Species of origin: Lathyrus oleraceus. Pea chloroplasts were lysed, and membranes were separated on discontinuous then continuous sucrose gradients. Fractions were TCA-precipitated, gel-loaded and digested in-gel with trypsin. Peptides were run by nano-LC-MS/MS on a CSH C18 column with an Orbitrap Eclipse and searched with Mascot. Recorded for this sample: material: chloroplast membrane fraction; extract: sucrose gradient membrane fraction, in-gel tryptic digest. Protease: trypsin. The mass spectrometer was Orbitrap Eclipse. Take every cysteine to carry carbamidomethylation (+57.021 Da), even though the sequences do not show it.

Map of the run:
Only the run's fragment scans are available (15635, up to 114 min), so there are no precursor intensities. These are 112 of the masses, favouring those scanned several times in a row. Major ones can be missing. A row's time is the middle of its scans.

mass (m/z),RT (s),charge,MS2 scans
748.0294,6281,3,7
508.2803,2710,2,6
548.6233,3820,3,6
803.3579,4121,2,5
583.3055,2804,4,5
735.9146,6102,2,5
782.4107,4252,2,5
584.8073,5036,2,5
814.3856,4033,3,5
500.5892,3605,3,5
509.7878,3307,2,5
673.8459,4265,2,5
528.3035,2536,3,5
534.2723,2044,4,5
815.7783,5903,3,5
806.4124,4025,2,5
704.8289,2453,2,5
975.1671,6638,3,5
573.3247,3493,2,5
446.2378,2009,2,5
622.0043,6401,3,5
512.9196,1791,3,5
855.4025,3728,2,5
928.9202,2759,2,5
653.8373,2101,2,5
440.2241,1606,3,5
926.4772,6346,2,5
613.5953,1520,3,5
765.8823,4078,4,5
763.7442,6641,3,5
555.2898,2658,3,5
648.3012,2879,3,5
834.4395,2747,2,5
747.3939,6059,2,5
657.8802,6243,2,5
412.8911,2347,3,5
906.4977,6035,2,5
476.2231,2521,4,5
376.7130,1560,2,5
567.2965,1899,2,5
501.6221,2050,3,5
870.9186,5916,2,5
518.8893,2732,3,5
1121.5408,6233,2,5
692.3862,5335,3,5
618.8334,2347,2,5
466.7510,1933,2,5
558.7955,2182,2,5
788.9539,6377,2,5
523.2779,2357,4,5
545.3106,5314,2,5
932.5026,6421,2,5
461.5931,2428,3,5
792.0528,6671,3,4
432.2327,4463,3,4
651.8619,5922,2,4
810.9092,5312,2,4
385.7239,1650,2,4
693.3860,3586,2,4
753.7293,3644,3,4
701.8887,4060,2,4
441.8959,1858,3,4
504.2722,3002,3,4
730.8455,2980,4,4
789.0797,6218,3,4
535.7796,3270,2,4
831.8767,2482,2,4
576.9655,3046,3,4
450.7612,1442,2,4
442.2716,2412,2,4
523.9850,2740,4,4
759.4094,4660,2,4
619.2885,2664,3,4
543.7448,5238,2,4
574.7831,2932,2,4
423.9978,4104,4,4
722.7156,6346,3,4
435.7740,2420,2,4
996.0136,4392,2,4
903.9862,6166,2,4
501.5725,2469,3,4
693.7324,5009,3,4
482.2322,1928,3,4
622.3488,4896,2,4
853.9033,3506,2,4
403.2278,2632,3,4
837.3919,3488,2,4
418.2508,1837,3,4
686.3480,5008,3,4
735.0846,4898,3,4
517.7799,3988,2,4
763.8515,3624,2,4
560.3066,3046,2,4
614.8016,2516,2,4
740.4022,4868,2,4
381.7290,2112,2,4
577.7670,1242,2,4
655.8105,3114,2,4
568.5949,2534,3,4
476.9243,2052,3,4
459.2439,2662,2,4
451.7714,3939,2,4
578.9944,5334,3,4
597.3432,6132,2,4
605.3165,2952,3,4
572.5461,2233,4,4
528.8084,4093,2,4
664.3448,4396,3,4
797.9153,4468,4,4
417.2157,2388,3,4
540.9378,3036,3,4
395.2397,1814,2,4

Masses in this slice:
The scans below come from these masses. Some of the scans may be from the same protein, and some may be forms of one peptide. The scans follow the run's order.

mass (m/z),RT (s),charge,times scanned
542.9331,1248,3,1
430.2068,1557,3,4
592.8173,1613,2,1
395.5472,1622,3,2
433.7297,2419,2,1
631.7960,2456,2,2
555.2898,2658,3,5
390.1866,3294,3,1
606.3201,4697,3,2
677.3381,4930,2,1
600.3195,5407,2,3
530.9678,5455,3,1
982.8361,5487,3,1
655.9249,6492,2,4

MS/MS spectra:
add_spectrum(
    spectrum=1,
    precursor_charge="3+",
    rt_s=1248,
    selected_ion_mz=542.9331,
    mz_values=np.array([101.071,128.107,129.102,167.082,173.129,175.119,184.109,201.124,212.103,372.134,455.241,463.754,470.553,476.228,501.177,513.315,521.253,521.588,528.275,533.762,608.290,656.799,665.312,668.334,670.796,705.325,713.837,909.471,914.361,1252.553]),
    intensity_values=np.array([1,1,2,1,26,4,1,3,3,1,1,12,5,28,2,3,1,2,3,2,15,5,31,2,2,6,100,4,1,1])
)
Peak annotations:
- 175.12: y_1
- 513.32: y_4
- 463.75: y_7(2+)
- 528.28: y_8(2+)
- 608.29: y_9(2+)
- 665.31: y_10(2+)
- 713.84: y_11(2+)
- 476.23: y_11(3+)
- 201.12: b_2
- 909.47: y_7-NH3
- 455.24: y_7-NH3(2+)
- 656.80: y_10-NH3(2+)
- 705.33: y_11-NH3(2+)
- 173.13: a_2
- 184.11: int(PN-CO)
- 212.10: int(PN)
- 372.13: int(PNC)
- 501.18: int(PNCE)
- 101.07: Q immonium
Best match: TVPNCEPCRPIQR [confident]

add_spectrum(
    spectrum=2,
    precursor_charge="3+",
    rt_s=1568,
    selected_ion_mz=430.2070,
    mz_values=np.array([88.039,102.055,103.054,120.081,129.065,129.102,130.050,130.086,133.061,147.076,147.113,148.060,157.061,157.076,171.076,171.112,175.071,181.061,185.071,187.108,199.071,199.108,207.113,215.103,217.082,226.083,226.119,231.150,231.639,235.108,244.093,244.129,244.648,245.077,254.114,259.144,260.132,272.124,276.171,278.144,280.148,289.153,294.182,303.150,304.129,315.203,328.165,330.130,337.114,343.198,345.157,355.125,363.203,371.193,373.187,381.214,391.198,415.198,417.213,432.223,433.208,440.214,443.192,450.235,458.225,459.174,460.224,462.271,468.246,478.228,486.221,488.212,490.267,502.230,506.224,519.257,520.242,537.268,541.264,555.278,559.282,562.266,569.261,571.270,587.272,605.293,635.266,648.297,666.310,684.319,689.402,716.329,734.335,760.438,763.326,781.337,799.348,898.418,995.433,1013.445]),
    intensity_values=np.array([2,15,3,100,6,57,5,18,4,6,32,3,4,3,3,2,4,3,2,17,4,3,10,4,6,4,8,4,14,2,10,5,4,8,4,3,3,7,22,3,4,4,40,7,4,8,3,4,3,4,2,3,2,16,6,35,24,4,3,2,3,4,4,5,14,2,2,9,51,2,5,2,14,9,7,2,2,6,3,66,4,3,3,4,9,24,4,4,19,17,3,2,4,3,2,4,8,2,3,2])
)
Peak annotations:
- 147.11: y_1
- 294.18: y_2
- 381.21: y_3
- 468.25: y_4
- 555.28: y_5
- 278.14: y_5(2+)
- 684.32: y_6
- 799.35: y_7
- 898.42: y_8
- 1013.45: y_9
- 571.27: y_10(2+)
- 276.17: b_2
- 391.20: b_3
- 490.27: b_4
- 605.29: b_5
- 303.15: b_5(2+)
- 734.34: b_6
- 995.43: b_9
- 129.10: y_1-H2O
- 130.09: y_1-NH3
- 450.24: y_4-H2O
- 537.27: y_5-H2O
- 666.31: y_6-H2O
- 781.34: y_7-H2O
- 562.27: y_10-H2O(2+)
- 259.14: b_2-NH3
- 373.19: b_3-H2O
- 716.33: b_6-H2O
- 363.20: a_3
- 462.27: a_4
- 147.08: int(SS-CO)
- 157.06: int(SS-H2O)
- 175.07: int(SS)
- 187.11: int(DV-CO)
- 199.07: int(ES-H2O)
- 207.11: int(SF-CO)
- 215.10: int(DV)
- 217.08: int(ES)
- 235.11: int(SF)
- 244.13: int(KD)
- 245.08: int(DE)
- 330.13: int(DVD)
- 343.20: int(KDV)
- 458.23: int(KDVD)
- 459.17: int(DVDE)
- 88.04: D immonium
- 102.06: E immonium
- 120.08: F immonium
Best match: FKDVDESSSFK [confident]

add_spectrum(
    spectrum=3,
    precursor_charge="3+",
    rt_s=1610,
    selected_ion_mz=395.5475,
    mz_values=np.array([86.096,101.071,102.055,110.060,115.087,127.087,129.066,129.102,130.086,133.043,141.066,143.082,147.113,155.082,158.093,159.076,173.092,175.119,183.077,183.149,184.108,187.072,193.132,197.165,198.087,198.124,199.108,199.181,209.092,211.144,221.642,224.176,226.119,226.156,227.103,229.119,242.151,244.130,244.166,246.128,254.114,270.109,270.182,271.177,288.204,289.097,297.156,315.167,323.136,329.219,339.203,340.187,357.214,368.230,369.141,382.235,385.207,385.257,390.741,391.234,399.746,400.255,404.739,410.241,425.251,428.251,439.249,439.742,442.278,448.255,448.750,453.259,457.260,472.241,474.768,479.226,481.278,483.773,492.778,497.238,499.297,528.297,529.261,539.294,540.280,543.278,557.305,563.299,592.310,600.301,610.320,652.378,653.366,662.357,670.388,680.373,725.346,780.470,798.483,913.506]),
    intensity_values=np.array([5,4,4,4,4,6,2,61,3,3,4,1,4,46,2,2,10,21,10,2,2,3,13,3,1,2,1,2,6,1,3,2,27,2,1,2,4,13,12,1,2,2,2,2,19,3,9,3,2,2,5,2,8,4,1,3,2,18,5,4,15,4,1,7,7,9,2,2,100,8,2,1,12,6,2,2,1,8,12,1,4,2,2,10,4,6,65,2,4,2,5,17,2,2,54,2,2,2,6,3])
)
Peak annotations:
- 175.12: y_1
- 288.20: y_2
- 385.26: y_3
- 193.13: y_3(2+)
- 442.28: y_4
- 221.64: y_4(2+)
- 557.31: y_5
- 670.39: y_6
- 798.48: y_7
- 399.75: y_7(2+)
- 913.51: y_8
- 457.26: y_8(2+)
- 492.78: y_9(2+)
- 528.30: y_10(2+)
- 158.09: y_1-NH3
- 271.18: y_2-NH3
- 368.23: y_3-NH3
- 425.25: y_4-NH3
- 539.29: y_5-H2O
- 540.28: y_5-NH3
- 652.38: y_6-H2O
- 653.37: y_6-NH3
- 780.47: y_7-H2O
- 390.74: y_7-H2O(2+)
- 391.23: y_7-NH3(2+)
- 448.26: y_8-H2O(2+)
- 448.75: y_8-NH3(2+)
- 483.77: y_9-H2O(2+)
- 183.08: b_2-H2O
- 254.11: b_3-H2O
- 369.14: b_4-H2O
- 497.24: b_5-H2O
- 610.32: b_6-H2O
- 725.35: b_7-H2O
- 102.06: a_1
- 173.09: a_2
- 244.13: a_3
- 115.09: int(AA-CO)
- 127.09: int(GP-CO)
- 143.08: int(AA)
- 155.08: int(GP)
- 159.08: int(AD-CO)
- 183.15: int(PL-CO)
- 187.07: int(AD)
- 211.14: int(PL)
- 229.12: int(LD)
- 270.11: int(DGP)
- 315.17: int(ADK)
- 357.21: int(DKL)
- 428.25: int(ADKL)
- 472.24: int(DKLD)
- 86.10: L/I immonium
Best match: EAADKLDGPLR [confident]

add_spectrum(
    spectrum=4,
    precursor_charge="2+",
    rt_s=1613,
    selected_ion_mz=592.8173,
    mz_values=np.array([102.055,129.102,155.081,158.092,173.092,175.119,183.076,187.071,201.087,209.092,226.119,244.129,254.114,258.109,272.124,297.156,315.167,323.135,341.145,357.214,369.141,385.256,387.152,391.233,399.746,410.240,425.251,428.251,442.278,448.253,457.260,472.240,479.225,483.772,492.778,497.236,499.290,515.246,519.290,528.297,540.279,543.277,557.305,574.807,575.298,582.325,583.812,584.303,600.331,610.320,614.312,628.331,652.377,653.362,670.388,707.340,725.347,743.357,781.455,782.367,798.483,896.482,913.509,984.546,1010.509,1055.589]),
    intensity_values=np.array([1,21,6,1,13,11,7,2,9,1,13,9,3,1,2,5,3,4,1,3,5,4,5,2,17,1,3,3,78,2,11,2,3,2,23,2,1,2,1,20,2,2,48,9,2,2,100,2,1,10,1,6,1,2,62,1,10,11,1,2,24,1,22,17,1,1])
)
The same neutral mass as scan 3, in a different charge state and at about the same time. Shared peaks include scan 3's y_5, y_6, y_7, y_7(2+), y_8, y_8(2+), y_9(2+) and y_10(2+).
Peak annotations:
- 175.12: y_1
- 385.26: y_3
- 442.28: y_4
- 557.31: y_5
- 670.39: y_6
- 798.48: y_7
- 399.75: y_7(2+)
- 913.51: y_8
- 457.26: y_8(2+)
- 984.55: y_9
- 492.78: y_9(2+)
- 1055.59: y_10
- 528.30: y_10(2+)
- 201.09: b_2
- 272.12: b_3
- 387.15: b_4
- 515.25: b_5
- 628.33: b_6
- 743.36: b_7
- 1010.51: b_10
- 158.09: y_1-NH3
- 425.25: y_4-NH3
- 540.28: y_5-NH3
- 652.38: y_6-H2O
- 653.36: y_6-NH3
- 781.46: y_7-NH3
- 391.23: y_7-NH3(2+)
- 896.48: y_8-NH3
- 448.25: y_8-H2O(2+)
- 483.77: y_9-H2O(2+)
- 519.29: y_10-H2O(2+)
- 183.08: b_2-H2O
- 254.11: b_3-H2O
- 369.14: b_4-H2O
- 497.24: b_5-H2O
- 610.32: b_6-H2O
- 725.35: b_7-H2O
- 782.37: b_8-H2O
- 102.06: a_1
- 173.09: a_2
- 244.13: a_3
- 600.33: a_6
- 583.81: parent-H2O(2+)
- 584.30: parent-NH3(2+)
- 155.08: int(GP)
- 187.07: int(AD)
- 258.11: int(AAD)
- 315.17: int(ADK)
- 357.21: int(DKL)
- 428.25: int(ADKL)
- 472.24: int(DKLD)
Best match: EAADKLDGPLR [confident]

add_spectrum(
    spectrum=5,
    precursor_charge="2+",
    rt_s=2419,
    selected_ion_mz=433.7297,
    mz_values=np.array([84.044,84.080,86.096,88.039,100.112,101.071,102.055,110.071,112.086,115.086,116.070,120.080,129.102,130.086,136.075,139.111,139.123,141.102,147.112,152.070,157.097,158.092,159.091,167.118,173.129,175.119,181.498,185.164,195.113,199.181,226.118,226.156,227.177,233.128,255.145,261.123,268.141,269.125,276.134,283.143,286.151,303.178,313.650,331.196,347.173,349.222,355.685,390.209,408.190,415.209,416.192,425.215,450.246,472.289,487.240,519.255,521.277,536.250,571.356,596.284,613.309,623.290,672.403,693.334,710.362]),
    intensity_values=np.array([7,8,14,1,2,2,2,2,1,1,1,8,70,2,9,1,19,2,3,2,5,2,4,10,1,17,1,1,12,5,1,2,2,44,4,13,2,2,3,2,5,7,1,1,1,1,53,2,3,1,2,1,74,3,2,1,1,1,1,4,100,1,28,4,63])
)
Peak annotations:
- 175.12: y_1
- 303.18: y_2
- 450.25: y_3
- 613.31: y_4
- 710.36: y_5
- 355.69: y_5(2+)
- 157.10: b_2
- 158.09: y_1-NH3
- 286.15: y_2-NH3
- 596.28: y_4-NH3
- 693.33: y_5-NH3
- 347.17: y_5-NH3(2+)
- 129.10: a_2
- 226.16: a_3
- 425.22: parent-NH3(2+)
- 233.13: int(PY-CO)
- 261.12: int(PY)
- 276.13: int(FQ)
- 408.19: int(PYF)
- 536.25: int(PYFQ)
- 84.04: Q-NH3 immonium
- 101.07: Q immonium
- 112.09: R-NH3 immonium
- 120.08: F immonium
- 136.08: Y immonium
Best match: GVPYFQR [confident]

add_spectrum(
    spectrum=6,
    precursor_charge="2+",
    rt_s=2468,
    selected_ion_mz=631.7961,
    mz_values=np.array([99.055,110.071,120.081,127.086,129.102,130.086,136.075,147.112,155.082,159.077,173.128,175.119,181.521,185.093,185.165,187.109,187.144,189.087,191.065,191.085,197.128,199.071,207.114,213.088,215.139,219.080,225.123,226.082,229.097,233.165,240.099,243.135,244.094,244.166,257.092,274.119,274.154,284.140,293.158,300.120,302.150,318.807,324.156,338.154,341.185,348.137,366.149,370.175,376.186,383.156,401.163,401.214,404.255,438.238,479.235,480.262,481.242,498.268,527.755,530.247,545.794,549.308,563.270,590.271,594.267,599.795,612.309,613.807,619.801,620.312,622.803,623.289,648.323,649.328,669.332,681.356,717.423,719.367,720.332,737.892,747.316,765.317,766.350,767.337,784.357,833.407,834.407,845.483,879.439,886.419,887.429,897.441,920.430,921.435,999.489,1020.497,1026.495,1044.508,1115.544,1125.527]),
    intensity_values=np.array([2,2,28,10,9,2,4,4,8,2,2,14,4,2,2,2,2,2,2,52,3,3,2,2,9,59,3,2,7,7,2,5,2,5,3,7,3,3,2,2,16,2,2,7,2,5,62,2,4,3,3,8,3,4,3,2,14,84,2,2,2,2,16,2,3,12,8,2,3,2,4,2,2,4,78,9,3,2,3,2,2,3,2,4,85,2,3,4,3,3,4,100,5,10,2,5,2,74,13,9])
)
Peak annotations:
- 175.12: y_1
- 401.21: y_3
- 498.27: y_4
- 612.31: y_5
- 669.33: y_6
- 784.36: y_7
- 897.44: y_8
- 1044.51: y_9
- 1115.54: y_10
- 219.08: b_2
- 366.15: b_3
- 479.24: b_4
- 765.32: b_7
- 480.26: y_4-H2O
- 481.24: y_4-NH3
- 766.35: y_7-H2O
- 767.34: y_7-NH3
- 879.44: y_8-H2O
- 1026.50: y_9-H2O
- 155.08: b_2-CH4SO
- 302.15: b_3-CH4SO
- 348.14: b_3-H2O
- 747.32: b_7-H2O
- 191.09: a_2
- 338.15: a_3
- 599.80: parent-CH4SO(2+)
- 623.29: parent-NH3(2+)
- 324.16: int(PPE)
- 376.19: int(FLD)
- 120.08: F immonium
Best match: M[+15.9949]AFLDGNPPER [confident]

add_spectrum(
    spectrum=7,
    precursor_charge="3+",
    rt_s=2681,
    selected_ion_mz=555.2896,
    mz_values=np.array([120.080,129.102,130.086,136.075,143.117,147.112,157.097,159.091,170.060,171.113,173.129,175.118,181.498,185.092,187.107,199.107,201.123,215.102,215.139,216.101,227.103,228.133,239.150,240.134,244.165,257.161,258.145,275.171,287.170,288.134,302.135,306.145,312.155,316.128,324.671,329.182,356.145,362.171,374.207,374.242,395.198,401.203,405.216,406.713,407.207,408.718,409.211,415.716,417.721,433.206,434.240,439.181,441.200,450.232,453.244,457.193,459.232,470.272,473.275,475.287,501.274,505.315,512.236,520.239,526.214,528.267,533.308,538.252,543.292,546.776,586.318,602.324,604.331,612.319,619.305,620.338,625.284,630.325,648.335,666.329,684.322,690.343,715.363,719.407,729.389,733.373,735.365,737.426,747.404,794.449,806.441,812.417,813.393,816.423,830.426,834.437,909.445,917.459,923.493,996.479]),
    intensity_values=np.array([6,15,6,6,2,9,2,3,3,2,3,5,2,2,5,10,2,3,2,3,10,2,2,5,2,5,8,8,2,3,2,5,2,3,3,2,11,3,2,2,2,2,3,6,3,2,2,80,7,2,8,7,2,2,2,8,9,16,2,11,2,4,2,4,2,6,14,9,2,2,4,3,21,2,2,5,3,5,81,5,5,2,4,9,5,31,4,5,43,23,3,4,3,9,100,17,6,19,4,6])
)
Peak annotations:
- 147.11: y_1
- 275.17: y_2
- 374.24: y_3
- 475.29: y_4
- 604.33: y_5
- 733.37: y_6
- 830.43: y_7
- 415.72: y_7(2+)
- 917.46: y_8
- 459.23: y_8(2+)
- 287.17: b_3
- 434.24: b_4
- 533.31: b_5
- 648.34: b_6
- 324.67: b_6(2+)
- 747.40: b_7
- 374.21: b_7(2+)
- 834.44: b_8
- 417.72: b_8(2+)
- 129.10: y_1-H2O
- 130.09: y_1-NH3
- 257.16: y_2-H2O
- 258.15: y_2-NH3
- 586.32: y_5-H2O
- 715.36: y_6-H2O
- 812.42: y_7-H2O
- 813.39: y_7-NH3
- 406.71: y_7-H2O(2+)
- 407.21: y_7-NH3(2+)
- 450.23: y_8-H2O(2+)
- 199.11: b_2-NH3
- 630.33: b_6-H2O
- 729.39: b_7-H2O
- 816.42: b_8-H2O
- 408.72: b_8-H2O(2+)
- 409.21: b_8-NH3(2+)
- 505.32: a_5
- 620.34: a_6
- 719.41: a_7
- 806.44: a_8
- 157.10: int(SP-CO)
- 173.13: int(TV-CO)
- 185.09: int(SP)
- 187.11: int(VS)
- 201.12: int(TV)
- 215.10: int(VD)
- 227.10: int(PE)
- 228.13: int(VQ)
- 288.13: int(SAF-H2O)
- 302.14: int(DVS)
- 306.15: int(SAF)
- 329.18: int(TVQ)
- 356.15: int(PEE)
- 362.17: int(FVD)
- 401.20: int(VDVS)
- 405.22: int(SAFV)
- 433.21: int(AFVD)
- 457.19: int(PEET)
- 684.32: int(PEETVQ)
- 120.08: F immonium
Best match: KSAFVDVSPEETVQK [confident]

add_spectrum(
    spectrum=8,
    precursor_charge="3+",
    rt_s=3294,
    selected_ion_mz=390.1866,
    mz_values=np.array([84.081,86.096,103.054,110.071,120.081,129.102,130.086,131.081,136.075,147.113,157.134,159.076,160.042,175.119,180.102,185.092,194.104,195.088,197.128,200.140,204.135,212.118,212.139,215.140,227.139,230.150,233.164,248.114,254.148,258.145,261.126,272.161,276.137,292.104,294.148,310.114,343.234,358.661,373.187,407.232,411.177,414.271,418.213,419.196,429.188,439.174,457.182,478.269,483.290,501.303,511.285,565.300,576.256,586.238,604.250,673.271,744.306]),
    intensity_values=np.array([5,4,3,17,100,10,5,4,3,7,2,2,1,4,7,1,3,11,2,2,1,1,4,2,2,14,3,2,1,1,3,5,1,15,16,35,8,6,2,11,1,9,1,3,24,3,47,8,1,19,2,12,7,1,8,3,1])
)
Peak annotations:
- 147.11: y_1
- 294.15: y_2
- 407.23: y_3
- 478.27: y_4
- 565.30: y_5
- 195.09: b_2
- 310.11: b_3
- 457.18: b_4
- 604.25: b_5
- 129.10: y_1-H2O
- 130.09: y_1-NH3
- 230.15: y_2-CH4SO
- 276.14: y_2-H2O
- 343.23: y_3-CH4SO
- 414.27: y_4-CH4SO
- 501.30: y_5-CH4SO
- 292.10: b_3-H2O
- 439.17: b_4-H2O
- 586.24: b_5-H2O
- 673.27: b_6-H2O
- 744.31: b_7-H2O
- 429.19: a_4
- 576.26: a_5
- 131.08: int(SA-CO)
- 159.08: int(SA)
- 254.15: int(SAL-H2O)
- 261.13: int(LM[+15.9949])
- 272.16: int(SAL)
- 419.20: int(SALM[+15.9949])
- 84.08: K-NH3 immonium
- 86.10: L/I immonium
- 110.07: H immonium
- 120.08: F immonium
Best match: HGDFFSALM[+15.9949]K [confident]

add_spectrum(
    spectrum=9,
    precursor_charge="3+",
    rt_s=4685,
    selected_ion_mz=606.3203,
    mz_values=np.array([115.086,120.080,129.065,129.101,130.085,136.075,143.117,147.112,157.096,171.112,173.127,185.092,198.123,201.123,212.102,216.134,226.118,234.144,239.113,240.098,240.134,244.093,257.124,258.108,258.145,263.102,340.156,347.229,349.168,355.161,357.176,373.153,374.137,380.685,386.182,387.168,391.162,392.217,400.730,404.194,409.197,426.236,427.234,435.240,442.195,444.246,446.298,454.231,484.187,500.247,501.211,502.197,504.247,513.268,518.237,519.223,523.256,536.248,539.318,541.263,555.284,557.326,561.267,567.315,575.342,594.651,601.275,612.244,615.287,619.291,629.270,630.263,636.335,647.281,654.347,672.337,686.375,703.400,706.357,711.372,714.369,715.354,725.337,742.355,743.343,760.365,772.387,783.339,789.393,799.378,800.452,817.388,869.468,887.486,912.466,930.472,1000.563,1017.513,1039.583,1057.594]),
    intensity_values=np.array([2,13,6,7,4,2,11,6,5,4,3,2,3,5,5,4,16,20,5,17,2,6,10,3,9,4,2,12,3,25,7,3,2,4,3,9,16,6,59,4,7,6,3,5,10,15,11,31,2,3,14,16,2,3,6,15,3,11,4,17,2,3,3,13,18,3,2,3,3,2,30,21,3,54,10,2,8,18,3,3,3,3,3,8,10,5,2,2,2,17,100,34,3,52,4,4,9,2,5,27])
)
Peak annotations:
- 147.11: y_1
- 234.14: y_2
- 347.23: y_3
- 446.30: y_4
- 575.34: y_5
- 703.40: y_6
- 800.45: y_7
- 400.73: y_7(2+)
- 887.49: y_8
- 444.25: y_8(2+)
- 1000.56: y_9
- 1057.59: y_10
- 257.12: b_2
- 404.19: b_3
- 519.22: b_4
- 647.28: b_5
- 760.37: b_6
- 817.39: b_7
- 930.47: b_8
- 1017.51: b_9
- 129.10: y_1-H2O
- 130.09: y_1-NH3
- 216.13: y_2-H2O
- 557.33: y_5-H2O
- 686.38: y_6-NH3
- 392.22: y_7-NH3(2+)
- 869.47: y_8-H2O
- 435.24: y_8-H2O(2+)
- 1039.58: y_10-H2O
- 239.11: b_2-H2O
- 240.10: b_2-NH3
- 386.18: b_3-H2O
- 387.17: b_3-NH3
- 501.21: b_4-H2O
- 502.20: b_4-NH3
- 629.27: b_5-H2O
- 742.36: b_6-H2O
- 743.34: b_6-NH3
- 799.38: b_7-H2O
- 912.47: b_8-H2O
- 789.39: a_7
- 143.12: int(IG-CO)
- 157.10: int(SP-CO)
- 171.11: int(IG)
- 173.13: int(LS-CO)
- 185.09: int(SP)
- 198.12: int(PQ-CO)
- 201.12: int(LS)
- 226.12: int(PQ)
- 240.13: int(GLS-H2O)
- 244.09: int(DQ)
- 258.11: int(QE)
- 258.15: int(GLS)
- 263.10: int(FD)
- 355.16: int(PQE)
- 357.18: int(DQI)
- 391.16: int(QFD)
- 426.24: int(LSPQ)
- 442.20: int(SPQE)
- 454.23: int(PQEV)
- 504.25: int(FDQI)
- 567.32: int(PQEVI)
- 654.35: int(PQEVIS)
- 120.08: F immonium
Best match: QQFDQIGLSPQEVISK [confident]

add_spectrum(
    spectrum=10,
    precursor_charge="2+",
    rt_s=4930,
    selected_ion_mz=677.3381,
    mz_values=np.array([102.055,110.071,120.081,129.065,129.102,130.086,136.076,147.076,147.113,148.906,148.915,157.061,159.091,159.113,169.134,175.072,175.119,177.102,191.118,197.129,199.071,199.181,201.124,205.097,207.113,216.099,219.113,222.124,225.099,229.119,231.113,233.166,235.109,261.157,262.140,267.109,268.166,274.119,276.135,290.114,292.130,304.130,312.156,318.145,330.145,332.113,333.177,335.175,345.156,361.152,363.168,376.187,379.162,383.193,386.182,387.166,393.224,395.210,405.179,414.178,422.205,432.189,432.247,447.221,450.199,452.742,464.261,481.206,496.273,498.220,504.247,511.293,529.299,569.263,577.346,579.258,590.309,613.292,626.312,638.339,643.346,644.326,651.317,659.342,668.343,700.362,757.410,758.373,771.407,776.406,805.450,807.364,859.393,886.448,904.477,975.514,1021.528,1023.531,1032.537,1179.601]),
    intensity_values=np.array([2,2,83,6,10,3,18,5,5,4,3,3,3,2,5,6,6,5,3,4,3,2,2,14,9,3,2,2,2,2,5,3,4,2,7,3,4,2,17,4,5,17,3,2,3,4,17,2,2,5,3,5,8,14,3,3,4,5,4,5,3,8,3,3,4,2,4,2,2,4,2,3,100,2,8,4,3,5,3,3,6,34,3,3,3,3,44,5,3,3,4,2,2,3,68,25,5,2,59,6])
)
Peak annotations:
- 147.11: y_1
- 262.14: y_2
- 333.18: y_3
- 432.25: y_4
- 529.30: y_5
- 644.33: y_6
- 757.41: y_7
- 904.48: y_8
- 452.74: y_8(2+)
- 975.51: y_9
- 1032.54: y_10
- 1179.60: y_11
- 590.31: y_11(2+)
- 175.07: b_2
- 379.16: b_4
- 450.20: b_5
- 129.10: y_1-H2O
- 130.09: y_1-NH3
- 511.29: y_5-H2O
- 626.31: y_6-H2O
- 157.06: b_2-H2O
- 304.13: b_3-H2O
- 361.15: b_4-H2O
- 432.19: b_5-H2O
- 579.26: b_6-H2O
- 807.36: b_8-H2O
- 147.08: a_2
- 422.21: a_5
- 129.07: int(GA)
- 169.13: int(PV-CO)
- 177.10: int(FG-CO)
- 191.12: int(AF-CO)
- 197.13: int(PV)
- 201.12: int(LD-CO)
- 205.10: int(FG)
- 207.11: int(SF-CO)
- 219.11: int(AF)
- 229.12: int(LD)
- 235.11: int(SF)
- 268.17: int(PVA)
- 274.12: int(SFG-H2O)
- 276.14: int(FGA)
- 292.13: int(SFG)
- 312.16: int(DPV)
- 363.17: int(SFGA)
- 376.19: int(FLD)
- 383.19: int(DPVA)
- 447.22: int(AFLD)
- 120.08: F immonium
Best match: SSFGAFLDPVADK [confident]

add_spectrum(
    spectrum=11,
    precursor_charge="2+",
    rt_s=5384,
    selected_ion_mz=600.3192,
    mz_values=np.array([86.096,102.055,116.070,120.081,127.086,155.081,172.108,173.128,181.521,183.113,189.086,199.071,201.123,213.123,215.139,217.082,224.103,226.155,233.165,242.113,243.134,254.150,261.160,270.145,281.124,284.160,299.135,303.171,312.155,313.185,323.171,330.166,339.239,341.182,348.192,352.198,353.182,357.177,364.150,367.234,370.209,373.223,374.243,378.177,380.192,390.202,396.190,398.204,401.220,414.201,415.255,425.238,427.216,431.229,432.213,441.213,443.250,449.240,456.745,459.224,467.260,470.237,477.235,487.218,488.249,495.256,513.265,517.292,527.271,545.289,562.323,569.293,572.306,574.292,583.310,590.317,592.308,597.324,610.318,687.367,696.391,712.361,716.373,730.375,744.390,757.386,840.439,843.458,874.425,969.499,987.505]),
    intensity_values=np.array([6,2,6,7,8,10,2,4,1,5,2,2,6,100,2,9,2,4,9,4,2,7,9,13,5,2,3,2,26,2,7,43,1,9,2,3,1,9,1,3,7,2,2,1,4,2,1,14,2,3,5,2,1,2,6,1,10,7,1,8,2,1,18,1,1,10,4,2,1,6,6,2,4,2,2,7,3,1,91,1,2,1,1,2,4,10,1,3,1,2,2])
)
Peak annotations:
- 116.07: y_1
- 213.12: y_2
- 270.15: y_3
- 357.18: y_4
- 513.27: y_6
- 610.32: y_7
- 757.39: y_8
- 201.12: b_2
- 330.17: b_3
- 443.25: b_4
- 590.32: b_5
- 687.37: b_6
- 744.39: b_7
- 843.46: b_8
- 987.51: b_10
- 495.26: y_6-H2O
- 592.31: y_7-H2O
- 183.11: b_2-H2O
- 312.16: b_3-H2O
- 425.24: b_4-H2O
- 572.31: b_5-H2O
- 969.50: b_10-H2O
- 173.13: a_2
- 415.26: a_4
- 562.32: a_5
- 127.09: int(PG-CO)
- 155.08: int(PG)
- 189.09: int(SE-CO)
- 199.07: int(SE-H2O)
- 215.14: int(EL-CO)
- 217.08: int(SE)
- 224.10: int(SGP-H2O)
- 233.17: int(LF-CO)
- 242.11: int(SGP)
- 243.13: int(EL)
- 254.15: int(PGV)
- 261.16: int(LF)
- 341.18: int(PGVS)
- 390.20: int(ELF)
- 398.20: int(PGVSG)
- 401.22: int(FPGV)
- 477.24: int(SELF)
- 86.10: L/I immonium
- 102.06: E immonium
- 120.08: F immonium
Best match: ISELFPGVSGPP [confident]

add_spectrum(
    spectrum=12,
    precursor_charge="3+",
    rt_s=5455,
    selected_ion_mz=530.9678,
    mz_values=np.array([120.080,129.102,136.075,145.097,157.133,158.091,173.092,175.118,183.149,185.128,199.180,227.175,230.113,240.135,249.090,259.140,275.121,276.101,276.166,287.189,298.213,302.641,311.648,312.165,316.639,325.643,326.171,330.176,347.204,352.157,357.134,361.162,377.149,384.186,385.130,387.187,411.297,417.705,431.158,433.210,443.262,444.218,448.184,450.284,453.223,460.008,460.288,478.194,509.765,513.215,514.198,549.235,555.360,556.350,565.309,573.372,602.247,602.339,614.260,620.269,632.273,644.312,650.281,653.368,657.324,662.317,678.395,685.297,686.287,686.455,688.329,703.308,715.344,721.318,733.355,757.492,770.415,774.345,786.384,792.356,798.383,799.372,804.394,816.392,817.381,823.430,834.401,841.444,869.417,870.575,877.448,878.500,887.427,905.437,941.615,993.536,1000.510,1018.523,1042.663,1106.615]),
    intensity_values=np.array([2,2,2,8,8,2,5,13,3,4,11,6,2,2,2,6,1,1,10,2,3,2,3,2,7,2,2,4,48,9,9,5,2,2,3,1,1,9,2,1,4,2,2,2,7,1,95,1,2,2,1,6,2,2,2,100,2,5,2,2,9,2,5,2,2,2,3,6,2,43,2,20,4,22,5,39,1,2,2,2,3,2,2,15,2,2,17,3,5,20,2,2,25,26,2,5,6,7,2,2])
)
Peak annotations:
- 175.12: y_1
- 276.17: y_2
- 347.20: y_3
- 460.29: y_4
- 573.37: y_5
- 287.19: y_5(2+)
- 686.46: y_6
- 757.49: y_7
- 870.58: y_8
- 941.62: y_9
- 1042.66: y_10
- 173.09: b_2
- 549.24: b_5
- 650.28: b_6
- 721.32: b_7
- 834.40: b_8
- 905.44: b_9
- 1018.52: b_10
- 158.09: y_1-NH3
- 259.14: y_2-NH3
- 330.18: y_3-NH3
- 443.26: y_4-NH3
- 555.36: y_5-H2O
- 556.35: y_5-NH3
- 384.19: b_4-H2O
- 632.27: b_6-H2O
- 657.32: b_7-CH4SO
- 703.31: b_7-H2O
- 816.39: b_8-H2O
- 817.38: b_8-NH3
- 841.44: b_9-CH4SO
- 887.43: b_9-H2O
- 1000.51: b_10-H2O
- 145.10: a_2
- 877.45: a_9
- 157.13: int(AL-CO)
- 185.13: int(AL)
- 199.18: int(IL-CO)
- 227.18: int(IL)
- 230.11: int(TQ)
- 249.09: int(M[+15.9949]T)
- 276.10: int(QM[+15.9949])
- 298.21: int(LAI)
- 377.15: int(TQM[+15.9949])
- 411.30: int(LAIL)
- 433.21: int(M[+15.9949]TAL)
- 448.18: int(ATQM[+15.9949])
- 478.19: int(TQM[+15.9949]T)
Best match: TATQM[+15.9949]TALAILLATR [confident]

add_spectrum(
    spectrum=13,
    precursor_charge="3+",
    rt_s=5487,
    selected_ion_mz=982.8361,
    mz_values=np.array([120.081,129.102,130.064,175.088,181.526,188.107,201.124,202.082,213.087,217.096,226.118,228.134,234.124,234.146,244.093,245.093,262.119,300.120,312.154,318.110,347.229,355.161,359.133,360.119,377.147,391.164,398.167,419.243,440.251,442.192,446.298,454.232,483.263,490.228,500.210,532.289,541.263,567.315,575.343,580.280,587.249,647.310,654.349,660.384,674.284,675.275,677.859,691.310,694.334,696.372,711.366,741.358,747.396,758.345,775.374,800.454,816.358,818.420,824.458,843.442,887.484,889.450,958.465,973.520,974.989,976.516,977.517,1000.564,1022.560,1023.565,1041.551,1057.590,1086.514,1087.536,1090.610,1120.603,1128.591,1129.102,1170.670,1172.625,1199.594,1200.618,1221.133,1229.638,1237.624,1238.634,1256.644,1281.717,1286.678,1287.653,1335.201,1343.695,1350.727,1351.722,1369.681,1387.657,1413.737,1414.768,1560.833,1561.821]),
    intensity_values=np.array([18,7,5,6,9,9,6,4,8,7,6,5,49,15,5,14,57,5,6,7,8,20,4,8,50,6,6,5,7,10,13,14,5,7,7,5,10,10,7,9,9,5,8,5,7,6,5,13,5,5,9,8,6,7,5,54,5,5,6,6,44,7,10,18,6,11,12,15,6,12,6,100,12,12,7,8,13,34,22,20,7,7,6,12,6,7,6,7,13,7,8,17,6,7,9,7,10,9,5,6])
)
Against scan 9, this peptide measures about 1129.55 Da heavier. Shared peaks include scan 9's y_2, y_3, y_4, y_5, y_7, y_8, y_9 and y_10.
Peak annotations:
- 234.15: y_2
- 347.23: y_3
- 446.30: y_4
- 575.34: y_5
- 800.45: y_7
- 887.48: y_8
- 1000.56: y_9
- 1057.59: y_10
- 1170.67: y_11
- 1413.74: y_13
- 1560.83: y_14
- 1022.56: y_18(2+)
- 1128.59: y_20(2+)
- 262.12: b_2
- 377.15: b_3
- 490.23: b_4
- 691.31: b_6
- 129.10: y_1-H2O
- 1281.72: y_12-NH3
- 245.09: b_2-NH3
- 359.13: b_3-H2O
- 360.12: b_3-NH3
- 587.25: b_5-NH3
- 674.28: b_6-NH3
- 816.36: b_14-NH3(2+)
- 234.12: a_2
- 201.12: int(LS)
- 202.08: int(NS)
- 213.09: int(PD)
- 226.12: int(PQ)
- 228.13: int(LN)
- 244.09: int(DQ)
- 300.12: int(SPD)
- 312.15: int(PDV)
- 355.16: int(PQE)
- 391.16: int(QFD)
- 440.25: int(PDVK)
- 442.19: int(SPQE)
- 454.23: int(PQEV)
- 532.29: int(KQQF)
- 567.32: int(PQEVI)
- 654.35: int(PQEVIS)
- 696.37: int(PDVKQQ)
- 120.08: F immonium
- 1129.10: y_20(2+) iso1
Best match: NFDLNSPDVKQQFDQIGLSPQEVISK [confident]

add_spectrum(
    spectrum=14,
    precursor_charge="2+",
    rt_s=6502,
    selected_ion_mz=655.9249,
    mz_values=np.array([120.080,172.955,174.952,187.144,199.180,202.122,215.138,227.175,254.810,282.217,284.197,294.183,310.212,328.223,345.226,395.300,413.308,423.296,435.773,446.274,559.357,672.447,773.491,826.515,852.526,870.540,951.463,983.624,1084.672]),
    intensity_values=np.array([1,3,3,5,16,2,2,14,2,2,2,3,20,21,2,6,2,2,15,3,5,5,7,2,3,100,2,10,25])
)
Peak annotations:
- 345.23: y_3
- 446.27: y_4
- 559.36: y_5
- 672.45: y_6
- 773.49: y_7
- 870.54: y_8
- 435.77: y_8(2+)
- 983.62: y_9
- 1084.67: y_10
- 227.18: b_2
- 328.22: b_3
- 852.53: y_8-H2O
- 310.21: b_3-H2O
- 423.30: b_4-H2O
- 199.18: a_2
- 187.14: int(LT-CO)
- 215.14: int(LT)
Best match: LLTLPTILTLGR [confident]

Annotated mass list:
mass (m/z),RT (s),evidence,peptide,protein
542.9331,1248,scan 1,TVPNCEPCRPIQR,Phytoene dehydrogenase (A0A9D4WQ12)
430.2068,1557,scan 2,FKDVDESSSFK,TIC40
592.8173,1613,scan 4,EAADKLDGPLR,magnesium-protoporphyrin IX monomethyl ester (oxidative) cyclase (A0A9D4XUV2)
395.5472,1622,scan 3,EAADKLDGPLR,magnesium-protoporphyrin IX monomethyl ester (oxidative) cyclase (A0A9D4XUV2)
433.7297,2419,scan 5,GVPYFQR,Phytoene dehydrogenase (A0A9D4WQ12)
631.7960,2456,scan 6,M[+15.9949]AFLDGNPPER,Phytoene dehydrogenase (A0A9D4WQ12)
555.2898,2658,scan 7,KSAFVDVSPEETVQK,TIC40
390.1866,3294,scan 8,HGDFFSALM[+15.9949]K,magnesium-protoporphyrin IX monomethyl ester (oxidative) cyclase (A0A9D4XUV2)
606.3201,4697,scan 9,QQFDQIGLSPQEVISK,TIC40
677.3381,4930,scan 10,SSFGAFLDPVADK,Phosphoenolpyruvate carboxylase 4 (A0A9D5BLR0)
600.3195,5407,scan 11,ISELFPGVSGPP,TIC40
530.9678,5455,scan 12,TATQM[+15.9949]TALAILLATR,Phosphoenolpyruvate carboxylase 4 (A0A9D5BLR0)
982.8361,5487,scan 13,NFDLNSPDVKQQFDQIGLSPQEVISK,TIC40
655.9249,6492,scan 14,LLTLPTILTLGR,Phosphoenolpyruvate carboxylase 4 (A0A9D5BLR0)

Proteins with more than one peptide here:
- Scans 1, 5 and 6: 3 peptides of Phytoene dehydrogenase (KIW84_052927, A0A9D4WQ12). These scans cover residues 316-326, 394-400 and 514-526 of its 582 residues.
- Scans 2, 7, 9, 11 and 13: 5 peptides of Protein TIC 40, chloroplastic (TIC40, Q8GT66). These scans cover residues 223-237, 243-253, 354-379 and 425-436 of its 436 residues.
- Scans 3, 4 and 8: 2 peptides of magnesium-protoporphyrin IX monomethyl ester (oxidative) cyclase (KIW84_032779, A0A9D4XUV2). These scans cover residues 114-124 and 254-263 of its 404 residues.
- Scans 10, 12 and 14: 3 peptides of Phosphoenolpyruvate carboxylase 4 (KIW84_013924, A0A9D5BLR0). These scans cover residues 83-94, 141-153 and 222-236 of its 664 residues.